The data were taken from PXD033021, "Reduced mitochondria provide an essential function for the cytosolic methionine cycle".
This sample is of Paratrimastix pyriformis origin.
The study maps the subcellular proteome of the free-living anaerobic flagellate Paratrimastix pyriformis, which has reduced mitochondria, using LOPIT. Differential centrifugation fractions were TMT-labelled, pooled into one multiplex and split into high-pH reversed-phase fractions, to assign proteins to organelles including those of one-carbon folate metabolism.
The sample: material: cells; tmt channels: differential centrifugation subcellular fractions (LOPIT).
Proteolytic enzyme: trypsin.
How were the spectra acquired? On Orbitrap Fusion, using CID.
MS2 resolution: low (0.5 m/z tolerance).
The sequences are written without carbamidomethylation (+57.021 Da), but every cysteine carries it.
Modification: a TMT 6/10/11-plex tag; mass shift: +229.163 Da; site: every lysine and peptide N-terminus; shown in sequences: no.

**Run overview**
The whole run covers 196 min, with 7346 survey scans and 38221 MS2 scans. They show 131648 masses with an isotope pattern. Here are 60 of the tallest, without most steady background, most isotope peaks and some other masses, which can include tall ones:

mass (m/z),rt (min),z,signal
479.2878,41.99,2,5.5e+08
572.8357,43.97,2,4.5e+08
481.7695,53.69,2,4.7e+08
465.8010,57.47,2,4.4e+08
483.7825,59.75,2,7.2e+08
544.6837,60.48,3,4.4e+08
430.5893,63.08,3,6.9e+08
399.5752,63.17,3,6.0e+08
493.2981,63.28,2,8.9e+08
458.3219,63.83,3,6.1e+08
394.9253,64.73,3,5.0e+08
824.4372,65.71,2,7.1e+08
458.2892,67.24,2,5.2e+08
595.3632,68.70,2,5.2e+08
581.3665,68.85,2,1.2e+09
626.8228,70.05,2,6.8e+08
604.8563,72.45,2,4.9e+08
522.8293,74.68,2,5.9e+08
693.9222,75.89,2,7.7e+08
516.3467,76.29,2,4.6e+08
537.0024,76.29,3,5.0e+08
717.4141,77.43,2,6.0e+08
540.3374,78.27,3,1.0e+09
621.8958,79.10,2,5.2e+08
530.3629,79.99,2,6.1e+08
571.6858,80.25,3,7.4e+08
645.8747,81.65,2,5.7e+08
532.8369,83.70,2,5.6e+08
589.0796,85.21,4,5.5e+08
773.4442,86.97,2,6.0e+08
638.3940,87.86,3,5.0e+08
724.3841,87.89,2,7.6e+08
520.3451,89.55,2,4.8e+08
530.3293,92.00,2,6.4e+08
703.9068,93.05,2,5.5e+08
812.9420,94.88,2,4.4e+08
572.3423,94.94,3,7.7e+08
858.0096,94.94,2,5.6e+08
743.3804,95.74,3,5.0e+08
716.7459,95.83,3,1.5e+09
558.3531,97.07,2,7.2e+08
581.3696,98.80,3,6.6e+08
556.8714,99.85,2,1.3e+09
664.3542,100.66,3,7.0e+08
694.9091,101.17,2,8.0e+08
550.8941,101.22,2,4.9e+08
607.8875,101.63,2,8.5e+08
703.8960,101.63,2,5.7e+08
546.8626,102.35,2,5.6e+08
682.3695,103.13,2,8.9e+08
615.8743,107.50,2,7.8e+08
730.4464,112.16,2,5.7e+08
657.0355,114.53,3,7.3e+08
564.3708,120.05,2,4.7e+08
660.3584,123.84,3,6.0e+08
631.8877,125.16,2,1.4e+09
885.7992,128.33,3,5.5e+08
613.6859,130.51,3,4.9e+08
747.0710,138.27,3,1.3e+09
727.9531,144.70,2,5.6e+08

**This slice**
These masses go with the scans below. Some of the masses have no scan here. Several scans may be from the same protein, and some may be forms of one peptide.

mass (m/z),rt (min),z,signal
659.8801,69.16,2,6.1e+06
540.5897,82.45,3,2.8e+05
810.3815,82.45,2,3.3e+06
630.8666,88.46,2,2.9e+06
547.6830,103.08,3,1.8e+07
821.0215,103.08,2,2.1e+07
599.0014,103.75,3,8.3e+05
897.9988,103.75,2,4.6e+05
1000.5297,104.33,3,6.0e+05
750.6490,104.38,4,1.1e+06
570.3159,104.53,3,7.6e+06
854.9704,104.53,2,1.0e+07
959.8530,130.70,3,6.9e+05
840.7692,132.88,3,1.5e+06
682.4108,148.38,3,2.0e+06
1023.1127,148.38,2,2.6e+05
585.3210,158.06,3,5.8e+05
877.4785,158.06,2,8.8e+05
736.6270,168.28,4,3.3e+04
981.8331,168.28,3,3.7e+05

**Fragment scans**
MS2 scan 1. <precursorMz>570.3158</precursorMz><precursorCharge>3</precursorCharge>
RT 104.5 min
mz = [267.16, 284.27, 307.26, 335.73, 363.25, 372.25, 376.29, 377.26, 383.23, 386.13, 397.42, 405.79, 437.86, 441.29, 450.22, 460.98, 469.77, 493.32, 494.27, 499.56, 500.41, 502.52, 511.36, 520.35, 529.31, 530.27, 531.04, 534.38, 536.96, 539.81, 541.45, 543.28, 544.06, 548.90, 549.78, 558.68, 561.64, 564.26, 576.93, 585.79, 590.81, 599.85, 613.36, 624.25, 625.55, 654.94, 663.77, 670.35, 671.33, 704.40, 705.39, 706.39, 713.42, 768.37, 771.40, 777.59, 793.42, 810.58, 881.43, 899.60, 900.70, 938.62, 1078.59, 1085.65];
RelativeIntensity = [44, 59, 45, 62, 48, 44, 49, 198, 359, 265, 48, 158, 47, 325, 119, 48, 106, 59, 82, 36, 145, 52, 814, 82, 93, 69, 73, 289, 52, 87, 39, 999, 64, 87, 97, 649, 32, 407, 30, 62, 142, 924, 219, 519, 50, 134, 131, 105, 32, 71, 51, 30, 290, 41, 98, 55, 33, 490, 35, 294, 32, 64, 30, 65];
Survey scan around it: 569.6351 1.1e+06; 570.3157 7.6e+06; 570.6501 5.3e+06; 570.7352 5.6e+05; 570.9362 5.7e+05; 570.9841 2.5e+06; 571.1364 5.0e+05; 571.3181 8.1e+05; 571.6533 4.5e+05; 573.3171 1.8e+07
Interpreted peaks:
y2 284.27
y3 383.23
y4 511.36
y5 624.25
y6 810.58
y6^2 405.79
y7 938.62
y7^2 469.77
y8^2 520.35
y9^2 548.90
b3 500.41
b4 613.36
b5 670.35
b6 771.40
b6^2 386.13
b7 899.60
b7^2 450.22
b8 1085.65
b8^2 543.28
b9^2 599.85
b10^2 663.77
b11^2 713.42
b12^2 777.59
y2-NH3 267.16
y4-H2O 493.32
y4-NH3 494.27
y9-H2O 1078.59
y9-H2O^2 539.81
b6-H2O^2 377.26
b7-H2O^2 441.29
b8-H2O^2 534.38
b9-H2O^2 590.81
b10-H2O^2 654.94
p-H2O^3 564.26
b5+i 671.33
b7+i 900.70
Sequence: AQALGTQWIQVQH - 99%

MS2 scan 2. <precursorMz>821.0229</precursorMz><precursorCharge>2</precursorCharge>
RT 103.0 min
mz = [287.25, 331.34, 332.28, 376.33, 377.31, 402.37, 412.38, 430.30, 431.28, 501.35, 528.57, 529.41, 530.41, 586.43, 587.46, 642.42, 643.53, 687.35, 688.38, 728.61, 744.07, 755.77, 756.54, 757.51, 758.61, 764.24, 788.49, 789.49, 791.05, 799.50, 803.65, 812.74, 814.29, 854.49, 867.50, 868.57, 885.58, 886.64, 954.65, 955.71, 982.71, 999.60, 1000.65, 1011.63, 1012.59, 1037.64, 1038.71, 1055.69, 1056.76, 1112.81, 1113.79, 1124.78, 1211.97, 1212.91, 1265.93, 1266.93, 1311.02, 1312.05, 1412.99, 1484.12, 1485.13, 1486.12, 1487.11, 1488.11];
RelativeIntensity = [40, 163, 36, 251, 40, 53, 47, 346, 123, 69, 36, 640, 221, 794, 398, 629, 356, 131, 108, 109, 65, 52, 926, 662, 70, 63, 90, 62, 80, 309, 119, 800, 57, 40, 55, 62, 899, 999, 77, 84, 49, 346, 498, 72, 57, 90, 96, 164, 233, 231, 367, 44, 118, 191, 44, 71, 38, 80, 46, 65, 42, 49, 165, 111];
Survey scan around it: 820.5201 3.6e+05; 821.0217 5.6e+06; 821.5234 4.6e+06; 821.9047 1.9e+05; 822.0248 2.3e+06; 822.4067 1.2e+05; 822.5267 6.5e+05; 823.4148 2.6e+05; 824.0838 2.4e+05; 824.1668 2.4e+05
Interpreted peaks:
y1 376.33
y3 586.43
y4 687.35
y5 788.49
y6 885.58
y7 999.60
y8 1112.81
y9 1211.97
b1 331.34
b2 430.30
b3 529.41
b4 642.42
b5 756.54
b7 954.65
b8 1055.69
b10 1265.93
y6-H2O 867.50
y6-NH3 868.57
y7-NH3 982.71
b2-H2O 412.38
b8-H2O 1037.64
b8-NH3 1038.71
a2 402.37
a3 501.35
a5 728.61
a9 1124.78
y1+i 377.31
b2+i 431.28
b3+i 530.41
y3+i 587.46
Sequence: TVVLNPTTPLK - 99%

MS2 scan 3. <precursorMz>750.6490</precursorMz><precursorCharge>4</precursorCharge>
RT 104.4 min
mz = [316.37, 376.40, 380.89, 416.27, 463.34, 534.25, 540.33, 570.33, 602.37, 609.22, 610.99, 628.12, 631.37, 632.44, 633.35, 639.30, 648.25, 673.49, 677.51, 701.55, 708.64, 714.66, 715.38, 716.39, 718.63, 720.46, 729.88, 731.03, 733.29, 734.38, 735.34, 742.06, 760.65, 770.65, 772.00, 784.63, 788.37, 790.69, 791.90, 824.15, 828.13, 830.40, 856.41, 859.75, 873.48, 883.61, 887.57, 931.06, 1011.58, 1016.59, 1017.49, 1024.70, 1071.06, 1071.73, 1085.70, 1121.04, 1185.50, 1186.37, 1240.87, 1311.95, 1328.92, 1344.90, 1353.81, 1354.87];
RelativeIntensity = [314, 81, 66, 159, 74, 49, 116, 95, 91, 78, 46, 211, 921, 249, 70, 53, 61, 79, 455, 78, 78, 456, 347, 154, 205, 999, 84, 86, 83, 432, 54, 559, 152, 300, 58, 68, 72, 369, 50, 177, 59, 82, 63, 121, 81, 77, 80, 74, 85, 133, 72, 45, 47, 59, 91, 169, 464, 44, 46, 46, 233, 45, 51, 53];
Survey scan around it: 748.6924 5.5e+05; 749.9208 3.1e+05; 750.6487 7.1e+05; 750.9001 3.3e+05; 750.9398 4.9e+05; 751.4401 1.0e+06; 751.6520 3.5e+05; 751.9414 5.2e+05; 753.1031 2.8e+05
Interpreted peaks:
y1 376.40
y2 463.34
y3 534.25
y4 631.37
y4^2 316.37
y5 760.65
y5^2 380.89
y6 859.75
y7^2 609.22
y8^2 673.49
y9^2 731.03
y10^2 824.15
y11^2 873.48
y12^2 931.06
b3 602.37
b4 715.38
b7 1011.58
b8^2 570.33
b9^2 628.12
b10 1353.81
b10^2 677.51
b11^2 770.65
b12^2 828.13
b14^2 1071.06
b15^2 1121.04
b16^2 1185.50
y8-NH3 1328.92
y15-H2O^2 1085.70
y4+i 632.44
b4+i 716.39
b10+i 1354.87
Sequence: CPDLPAQQDVWDEKVEPASK - 99%

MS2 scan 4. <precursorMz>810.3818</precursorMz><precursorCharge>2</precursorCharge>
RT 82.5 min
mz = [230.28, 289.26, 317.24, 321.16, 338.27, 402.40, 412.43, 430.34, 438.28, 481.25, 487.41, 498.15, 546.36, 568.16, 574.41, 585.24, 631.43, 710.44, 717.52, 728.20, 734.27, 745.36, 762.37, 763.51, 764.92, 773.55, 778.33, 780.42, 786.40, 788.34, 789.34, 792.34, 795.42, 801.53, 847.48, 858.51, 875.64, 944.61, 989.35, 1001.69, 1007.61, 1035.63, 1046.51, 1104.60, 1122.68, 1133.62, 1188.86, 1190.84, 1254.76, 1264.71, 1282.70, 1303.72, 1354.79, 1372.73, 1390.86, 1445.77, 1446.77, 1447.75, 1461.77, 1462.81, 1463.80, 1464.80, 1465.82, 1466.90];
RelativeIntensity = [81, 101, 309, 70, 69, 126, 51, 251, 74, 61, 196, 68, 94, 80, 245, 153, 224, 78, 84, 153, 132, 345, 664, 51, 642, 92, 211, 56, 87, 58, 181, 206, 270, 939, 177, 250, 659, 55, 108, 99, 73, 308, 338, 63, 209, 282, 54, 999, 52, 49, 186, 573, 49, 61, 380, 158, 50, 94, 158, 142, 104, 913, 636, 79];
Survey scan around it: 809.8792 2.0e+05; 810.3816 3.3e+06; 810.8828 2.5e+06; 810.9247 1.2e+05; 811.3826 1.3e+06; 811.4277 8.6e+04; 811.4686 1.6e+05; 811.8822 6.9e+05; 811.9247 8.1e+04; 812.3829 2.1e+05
Interpreted peaks:
y2 338.27
y4 585.24
y5 745.36
y6 858.51
y7 989.35
y8 1046.51
y9 1133.62
y11 1303.72
b1 317.24
b2 430.34
b3 487.41
b4 574.41
b5 631.43
b6 762.37
b7 875.64
b8 1035.63
b9 1122.68
b10 1282.70
b11 1445.77
y2-NH3 321.16
y3-NH3 481.25
b2-H2O 412.43
b9-H2O 1104.60
b10-H2O 1264.71
a1 289.26
a2 402.40
a4 546.36
a8 1007.61
a10 1254.76
p-H2O^2 801.53
b6+i 763.51
b11+i 1446.77
Sequence: SLGSGMICSCYR - 99%

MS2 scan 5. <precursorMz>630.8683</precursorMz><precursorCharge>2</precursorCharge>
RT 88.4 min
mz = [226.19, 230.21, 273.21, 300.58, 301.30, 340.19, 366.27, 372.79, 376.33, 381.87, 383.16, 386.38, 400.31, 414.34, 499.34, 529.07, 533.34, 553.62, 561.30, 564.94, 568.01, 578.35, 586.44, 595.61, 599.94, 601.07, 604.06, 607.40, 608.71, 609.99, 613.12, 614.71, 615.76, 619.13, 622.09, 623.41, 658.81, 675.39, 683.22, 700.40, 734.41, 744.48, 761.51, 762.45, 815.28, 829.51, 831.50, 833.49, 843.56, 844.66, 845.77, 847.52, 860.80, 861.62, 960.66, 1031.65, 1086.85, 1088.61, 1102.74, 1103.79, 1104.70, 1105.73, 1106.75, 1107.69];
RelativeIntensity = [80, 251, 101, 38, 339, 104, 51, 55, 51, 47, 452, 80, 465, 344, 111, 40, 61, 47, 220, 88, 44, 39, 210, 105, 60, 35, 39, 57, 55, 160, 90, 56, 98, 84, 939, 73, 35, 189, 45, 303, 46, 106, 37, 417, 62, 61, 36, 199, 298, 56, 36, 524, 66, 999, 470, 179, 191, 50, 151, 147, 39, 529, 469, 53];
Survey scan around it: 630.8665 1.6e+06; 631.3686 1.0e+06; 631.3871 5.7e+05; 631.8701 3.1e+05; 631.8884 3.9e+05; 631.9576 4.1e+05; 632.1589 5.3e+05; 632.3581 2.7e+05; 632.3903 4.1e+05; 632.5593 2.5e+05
Interpreted peaks:
y4 400.31
y5 499.34
y6 586.44
y7 700.40
y8 847.52
y9 960.66
b1 301.30
b2 414.34
b3 561.30
b4 675.39
b5 762.45
b6 861.62
y8-H2O 829.51
b5-H2O 744.48
b6-H2O 843.56
a1 273.21
a2 386.38
a3 533.34
p-H2O^2 622.09
Sequence: ALFNSVPGAR - 99%

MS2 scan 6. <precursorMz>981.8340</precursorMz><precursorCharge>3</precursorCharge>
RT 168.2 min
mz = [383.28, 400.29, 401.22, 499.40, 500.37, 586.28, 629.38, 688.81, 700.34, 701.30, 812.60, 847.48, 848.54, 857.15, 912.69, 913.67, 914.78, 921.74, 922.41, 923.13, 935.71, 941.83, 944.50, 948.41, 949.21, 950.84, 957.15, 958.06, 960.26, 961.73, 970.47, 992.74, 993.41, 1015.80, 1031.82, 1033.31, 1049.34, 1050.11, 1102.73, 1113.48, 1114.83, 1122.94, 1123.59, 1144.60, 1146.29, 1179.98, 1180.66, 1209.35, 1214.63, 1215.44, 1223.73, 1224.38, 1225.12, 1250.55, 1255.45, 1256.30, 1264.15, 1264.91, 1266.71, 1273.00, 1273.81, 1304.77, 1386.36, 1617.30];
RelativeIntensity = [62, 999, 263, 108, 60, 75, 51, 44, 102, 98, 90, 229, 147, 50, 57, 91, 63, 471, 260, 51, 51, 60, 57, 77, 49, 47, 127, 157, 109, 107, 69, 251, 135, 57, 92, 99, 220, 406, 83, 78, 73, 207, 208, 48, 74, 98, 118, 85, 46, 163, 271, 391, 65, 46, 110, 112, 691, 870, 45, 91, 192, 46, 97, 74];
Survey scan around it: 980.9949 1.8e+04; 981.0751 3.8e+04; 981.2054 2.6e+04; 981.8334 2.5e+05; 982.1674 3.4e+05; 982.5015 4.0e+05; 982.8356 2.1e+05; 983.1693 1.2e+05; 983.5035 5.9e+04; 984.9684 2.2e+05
Compared with scan 5, this peptide measures about 1682.76 Da heavier. The peaks in common include that scan's y4, y5, y6, y7 and y8.
Interpreted peaks:
y4 400.29
y5 499.40
y6 586.28
y7 700.34
y8 847.48
y10 1031.82
y11 1102.73
b6 812.60
b7 913.67
b9 1144.60
b10 1304.77
b14^2 921.74
b15^2 957.15
b16^2 992.74
b17^2 1049.34
b21^2 1273.00
y4-NH3 383.28
b14-H2O^2 912.69
b18^2 or y20^2 1122.94
y21^2 or b19^2 1179.98
y22^2 or y12 1215.44
y4+i 401.22
y8+i 848.54
b7+i 914.78
Sequence: QVGANLTCACYFNLAALFNSVPGAR - 99%

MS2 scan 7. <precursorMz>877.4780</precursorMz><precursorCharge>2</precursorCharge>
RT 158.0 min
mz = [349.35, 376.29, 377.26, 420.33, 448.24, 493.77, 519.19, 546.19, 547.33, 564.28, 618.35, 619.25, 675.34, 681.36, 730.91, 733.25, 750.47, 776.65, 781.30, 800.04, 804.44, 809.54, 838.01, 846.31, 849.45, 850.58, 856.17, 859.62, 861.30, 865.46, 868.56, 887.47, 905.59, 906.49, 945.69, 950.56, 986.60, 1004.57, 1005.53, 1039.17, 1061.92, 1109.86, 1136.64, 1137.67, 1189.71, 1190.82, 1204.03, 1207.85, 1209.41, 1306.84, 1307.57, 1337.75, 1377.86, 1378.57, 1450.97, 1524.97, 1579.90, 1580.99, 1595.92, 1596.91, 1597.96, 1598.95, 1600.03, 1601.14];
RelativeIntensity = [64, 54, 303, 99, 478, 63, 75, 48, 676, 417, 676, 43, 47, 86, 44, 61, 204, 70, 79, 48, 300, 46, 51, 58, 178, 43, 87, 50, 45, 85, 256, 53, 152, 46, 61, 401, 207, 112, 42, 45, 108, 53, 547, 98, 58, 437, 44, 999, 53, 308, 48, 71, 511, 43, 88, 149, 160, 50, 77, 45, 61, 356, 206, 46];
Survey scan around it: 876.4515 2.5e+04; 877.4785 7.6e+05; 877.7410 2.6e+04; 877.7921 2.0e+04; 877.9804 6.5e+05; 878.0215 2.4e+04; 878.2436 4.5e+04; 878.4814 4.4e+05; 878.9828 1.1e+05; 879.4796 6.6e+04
Interpreted peaks:
y4 564.28
y6 750.47
y7 849.45
y8 950.56
y9 1136.64
y10 1207.85
y11 1306.84
y12 1377.86
b1 377.26
b2 448.24
b3 547.33
b4 618.35
b5 804.44
b6 905.59
b7 1004.57
b8 1061.92
b9 1190.82
b10 1337.75
b11 1450.97
b12 1579.90
y5-H2O 675.34
y10-H2O 1189.71
b6-H2O 887.47
b7-H2O 986.60
a1 349.35
a2 420.33
a5 776.65
p-H2O^2 868.56
b4+i 619.25
y7+i 850.58
b6+i 906.49
b7+i 1005.53
y9+i 1137.67
b12+i 1580.99
Sequence: FAVAWTVGEFLER - 99%

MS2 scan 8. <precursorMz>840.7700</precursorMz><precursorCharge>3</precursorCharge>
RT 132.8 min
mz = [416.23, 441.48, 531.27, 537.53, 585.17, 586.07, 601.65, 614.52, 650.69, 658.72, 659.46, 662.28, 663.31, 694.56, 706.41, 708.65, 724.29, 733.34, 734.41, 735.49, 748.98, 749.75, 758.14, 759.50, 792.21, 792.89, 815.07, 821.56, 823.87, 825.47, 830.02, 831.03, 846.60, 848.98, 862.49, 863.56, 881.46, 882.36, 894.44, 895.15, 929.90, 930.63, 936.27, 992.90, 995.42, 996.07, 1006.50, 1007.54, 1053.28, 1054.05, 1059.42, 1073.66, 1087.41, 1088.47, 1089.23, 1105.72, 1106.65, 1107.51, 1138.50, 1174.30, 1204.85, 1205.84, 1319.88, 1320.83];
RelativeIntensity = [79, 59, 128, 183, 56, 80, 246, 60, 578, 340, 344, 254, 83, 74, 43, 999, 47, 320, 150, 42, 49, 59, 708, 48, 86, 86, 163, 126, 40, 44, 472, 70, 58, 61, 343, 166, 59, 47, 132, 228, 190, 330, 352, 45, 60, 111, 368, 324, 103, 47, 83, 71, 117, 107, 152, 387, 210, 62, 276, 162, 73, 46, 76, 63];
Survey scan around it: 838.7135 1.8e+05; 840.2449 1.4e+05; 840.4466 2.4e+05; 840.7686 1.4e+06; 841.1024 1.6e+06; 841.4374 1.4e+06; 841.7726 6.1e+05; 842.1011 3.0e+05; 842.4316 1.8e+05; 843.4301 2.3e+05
Interpreted peaks:
y4 416.23
y5 531.27
y6 662.28
y7 733.34
y8 846.60
y9 1006.50
y10 1105.72
y13^2 724.29
y15^2 830.02
y17^2 936.27
b6 862.49
b8 1073.66
b9^2 601.65
b10^2 658.72
b11^2 708.65
b12^2 758.14
b14^2 894.44
b15^2 929.90
b17^2 1053.28
b19^2 1138.50
b12-H2O^2 748.98
b8^2 or b3 537.53
y6+i 663.31
y7+i 734.41
b6+i 863.56
y10+i 1106.65
Sequence: HVALPDPNQDVVCLAMDAVAR - 99%

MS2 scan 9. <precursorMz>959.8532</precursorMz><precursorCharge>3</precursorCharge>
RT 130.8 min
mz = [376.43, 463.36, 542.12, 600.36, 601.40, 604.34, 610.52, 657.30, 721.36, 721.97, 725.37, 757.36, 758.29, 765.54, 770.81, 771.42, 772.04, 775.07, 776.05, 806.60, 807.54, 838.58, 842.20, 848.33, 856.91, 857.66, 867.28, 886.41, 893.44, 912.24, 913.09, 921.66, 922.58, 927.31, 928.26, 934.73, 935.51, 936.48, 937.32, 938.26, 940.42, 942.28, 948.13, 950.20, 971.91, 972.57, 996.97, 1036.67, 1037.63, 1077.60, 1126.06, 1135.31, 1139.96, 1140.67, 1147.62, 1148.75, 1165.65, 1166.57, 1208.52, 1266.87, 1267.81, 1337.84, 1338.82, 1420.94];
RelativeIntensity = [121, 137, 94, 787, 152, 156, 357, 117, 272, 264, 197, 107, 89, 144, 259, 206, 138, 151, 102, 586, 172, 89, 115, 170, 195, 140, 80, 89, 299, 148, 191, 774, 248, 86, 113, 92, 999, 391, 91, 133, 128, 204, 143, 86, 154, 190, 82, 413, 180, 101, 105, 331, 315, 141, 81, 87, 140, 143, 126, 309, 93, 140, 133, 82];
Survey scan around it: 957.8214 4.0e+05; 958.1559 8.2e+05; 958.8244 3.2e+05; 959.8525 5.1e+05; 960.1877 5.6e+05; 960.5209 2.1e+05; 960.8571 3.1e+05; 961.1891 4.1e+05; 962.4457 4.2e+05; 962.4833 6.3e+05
Interpreted peaks:
y1 376.43
y2 463.36
y3 610.52
y4 725.37
y5 838.58
y6 935.51
y7 1036.67
y8 1165.65
y9 1266.87
y10 1337.84
y15^2 927.31
y19^2 1139.96
b3 600.36
b8^2 542.12
b11^2 721.36
b12^2 770.81
b13^2 806.60
b14^2 856.91
b15^2 921.66
b16^2 971.91
b20^2 1208.52
y8-H2O 1147.62
b3+i 601.40
y6+i 936.48
y7+i 1037.63
y9+i 1267.81
y10+i 1338.82
Sequence: RVDPSQIGMVEVATETPIDFSK - 99%

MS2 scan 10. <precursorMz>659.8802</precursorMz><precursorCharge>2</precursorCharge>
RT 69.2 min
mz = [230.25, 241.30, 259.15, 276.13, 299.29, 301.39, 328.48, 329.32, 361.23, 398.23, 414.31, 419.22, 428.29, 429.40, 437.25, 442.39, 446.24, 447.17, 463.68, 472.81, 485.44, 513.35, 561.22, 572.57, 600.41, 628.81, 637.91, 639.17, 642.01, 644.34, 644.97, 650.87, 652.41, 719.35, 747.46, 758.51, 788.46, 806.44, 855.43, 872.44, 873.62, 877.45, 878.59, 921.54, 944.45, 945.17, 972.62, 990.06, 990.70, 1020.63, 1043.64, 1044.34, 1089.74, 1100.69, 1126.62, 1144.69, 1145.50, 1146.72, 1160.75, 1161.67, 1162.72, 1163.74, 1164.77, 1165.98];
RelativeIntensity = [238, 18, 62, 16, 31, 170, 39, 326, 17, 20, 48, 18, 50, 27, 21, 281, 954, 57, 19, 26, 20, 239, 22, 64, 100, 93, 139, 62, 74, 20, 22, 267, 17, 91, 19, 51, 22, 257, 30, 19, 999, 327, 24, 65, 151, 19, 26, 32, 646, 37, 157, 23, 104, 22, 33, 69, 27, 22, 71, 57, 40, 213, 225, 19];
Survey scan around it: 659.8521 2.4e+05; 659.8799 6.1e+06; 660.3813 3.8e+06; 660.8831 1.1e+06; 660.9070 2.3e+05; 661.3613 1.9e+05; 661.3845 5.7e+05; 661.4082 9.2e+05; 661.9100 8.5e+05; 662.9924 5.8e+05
Interpreted peaks:
y2 276.13
y4 446.24
y7 719.35
y8 806.44
y9 877.45
y10 990.70
b1 329.32
b2 442.39
b3 513.35
b4 600.41
b6 758.51
b7 873.62
b8 944.45
b9 1043.64
b10 1144.69
y2-NH3 259.15
y4-H2O 428.29
y6-H2O 644.34
y8-H2O 788.46
y10-H2O 972.62
b7-H2O 855.43
b10-H2O 1126.62
a1 301.39
a2 414.31
a3 485.44
a4 572.57
p-H2O^2 650.87
y4+i 447.17
y9+i 878.59
b10+i 1145.50
Sequence: VLASGTDAVTR - 99%

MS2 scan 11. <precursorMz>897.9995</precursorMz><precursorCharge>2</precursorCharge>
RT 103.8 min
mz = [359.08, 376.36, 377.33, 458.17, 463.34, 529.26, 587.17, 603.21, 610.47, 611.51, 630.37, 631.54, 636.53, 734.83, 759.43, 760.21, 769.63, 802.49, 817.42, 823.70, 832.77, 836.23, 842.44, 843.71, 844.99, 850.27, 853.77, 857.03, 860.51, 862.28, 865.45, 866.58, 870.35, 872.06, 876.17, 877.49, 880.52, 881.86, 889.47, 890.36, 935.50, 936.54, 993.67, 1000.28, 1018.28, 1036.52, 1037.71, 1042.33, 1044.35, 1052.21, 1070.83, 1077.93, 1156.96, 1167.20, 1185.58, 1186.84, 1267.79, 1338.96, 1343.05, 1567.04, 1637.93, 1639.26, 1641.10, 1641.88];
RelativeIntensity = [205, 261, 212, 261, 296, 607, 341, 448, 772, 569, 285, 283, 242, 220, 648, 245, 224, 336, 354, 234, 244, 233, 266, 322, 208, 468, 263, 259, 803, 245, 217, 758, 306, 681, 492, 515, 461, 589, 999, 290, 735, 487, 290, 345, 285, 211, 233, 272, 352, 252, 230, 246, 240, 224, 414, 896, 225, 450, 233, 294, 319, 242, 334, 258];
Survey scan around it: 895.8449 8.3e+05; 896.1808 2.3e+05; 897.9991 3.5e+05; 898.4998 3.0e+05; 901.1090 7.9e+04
Relative to scan 9, the neutral mass is about 1082.55 Da lighter. Shared peaks include scan 9's y1, y2, y3, y6 and y7.
Interpreted peaks:
y1 376.36
y2 463.34
y3 610.47
y6 935.50
y7 1036.52
b1 359.08
b2 458.17
b3 529.26
b4 630.37
b5 759.43
b6 860.51
b9 1185.58
b6-H2O 842.44
p-H2O^2 889.47
y6+i 936.54
Sequence: EVATETPIDFSK - 99%

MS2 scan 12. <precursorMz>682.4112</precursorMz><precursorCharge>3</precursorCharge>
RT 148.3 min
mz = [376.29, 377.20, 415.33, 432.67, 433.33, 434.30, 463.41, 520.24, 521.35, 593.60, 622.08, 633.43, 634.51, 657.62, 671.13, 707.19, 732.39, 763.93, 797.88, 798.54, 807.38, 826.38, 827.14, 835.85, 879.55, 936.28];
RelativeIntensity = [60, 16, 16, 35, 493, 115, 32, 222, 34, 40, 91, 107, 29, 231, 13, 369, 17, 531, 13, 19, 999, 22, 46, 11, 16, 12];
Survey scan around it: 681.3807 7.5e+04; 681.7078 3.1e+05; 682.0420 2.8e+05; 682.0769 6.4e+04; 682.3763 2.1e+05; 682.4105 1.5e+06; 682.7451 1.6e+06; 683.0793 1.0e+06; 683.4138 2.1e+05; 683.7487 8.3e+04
Interpreted peaks:
y1 376.29
y2 433.33
y3 520.24
y4 633.43
b7^2 463.41
b9^2 593.60
b10^2 622.08
b11^2 657.62
b12^2 707.19
b13^2 763.93
b14^2 807.38
y1+i 377.20
y2+i 434.30
y3+i 521.35
y4+i 634.51
Sequence: QLSPAQALFGAVISGK - 90%

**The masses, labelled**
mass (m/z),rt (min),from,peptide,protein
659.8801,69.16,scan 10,VLASGTDAVTR,Narbonolide/10-deoxymethynolide synthase PikA1 (A0ABQ8U9J5)
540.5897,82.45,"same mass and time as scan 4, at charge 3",SLGSGMICSCYR,Narbonolide/10-deoxymethynolide synthase PikA1 (A0ABQ8U9J5)
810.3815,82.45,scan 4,SLGSGMICSCYR,Narbonolide/10-deoxymethynolide synthase PikA1 (A0ABQ8U9J5)
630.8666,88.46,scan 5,ALFNSVPGAR,Narbonolide/10-deoxymethynolide synthase PikA1 (A0ABQ8U9J5)
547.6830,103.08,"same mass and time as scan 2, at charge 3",TVVLNPTTPLK,Narbonolide/10-deoxymethynolide synthase PikA1 (A0ABQ8U9J5)
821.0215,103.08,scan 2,TVVLNPTTPLK,Narbonolide/10-deoxymethynolide synthase PikA1 (A0ABQ8U9J5)
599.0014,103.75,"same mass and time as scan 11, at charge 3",EVATETPIDFSK,Narbonolide/10-deoxymethynolide synthase PikA1 (A0ABQ8U9J5)
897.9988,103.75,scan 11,EVATETPIDFSK,Narbonolide/10-deoxymethynolide synthase PikA1 (A0ABQ8U9J5)
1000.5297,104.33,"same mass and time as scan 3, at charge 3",CPDLPAQQDVWDEKVEPASK,Narbonolide/10-deoxymethynolide synthase PikA1 (A0ABQ8U9J5)
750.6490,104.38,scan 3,CPDLPAQQDVWDEKVEPASK,Narbonolide/10-deoxymethynolide synthase PikA1 (A0ABQ8U9J5)
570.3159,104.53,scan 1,AQALGTQWIQVQH,Narbonolide/10-deoxymethynolide synthase PikA1 (A0ABQ8U9J5)
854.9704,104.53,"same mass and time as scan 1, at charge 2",AQALGTQWIQVQH,Narbonolide/10-deoxymethynolide synthase PikA1 (A0ABQ8U9J5)
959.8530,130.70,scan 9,RVDPSQIGMVEVATETPIDFSK,Narbonolide/10-deoxymethynolide synthase PikA1 (A0ABQ8U9J5)
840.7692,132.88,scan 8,HVALPDPNQDVVCLAMDAVAR,Narbonolide/10-deoxymethynolide synthase PikA1 (A0ABQ8U9J5)
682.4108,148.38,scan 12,QLSPAQALFGAVISGK,Narbonolide/10-deoxymethynolide synthase PikA1 (A0ABQ8U9J5)
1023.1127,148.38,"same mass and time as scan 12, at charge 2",QLSPAQALFGAVISGK,Narbonolide/10-deoxymethynolide synthase PikA1 (A0ABQ8U9J5)
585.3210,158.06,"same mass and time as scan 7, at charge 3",FAVAWTVGEFLER,Narbonolide/10-deoxymethynolide synthase PikA1 (A0ABQ8U9J5)
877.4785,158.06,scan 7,FAVAWTVGEFLER,Narbonolide/10-deoxymethynolide synthase PikA1 (A0ABQ8U9J5)
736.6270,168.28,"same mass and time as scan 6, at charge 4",QVGANLTCACYFNLAALFNSVPGAR,Narbonolide/10-deoxymethynolide synthase PikA1 (A0ABQ8U9J5)
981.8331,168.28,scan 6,QVGANLTCACYFNLAALFNSVPGAR,Narbonolide/10-deoxymethynolide synthase PikA1 (A0ABQ8U9J5)

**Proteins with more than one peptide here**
- Scans 1, 2, 3, 4, 5, 6, 7, 8, 9, 10, 11 and 12: 12 peptides of Narbonolide/10-deoxymethynolide synthase PikA1 (PAPYR_8948, A0ABQ8U9J5). These scans cover residues 6963-6982, 6986-7010, 7023-7034, 7179-7189, 7209-7221, 7283-7298, 7318-7338, 7342-7363, 7633-7645 and 7943-7953 of its 17079 residues.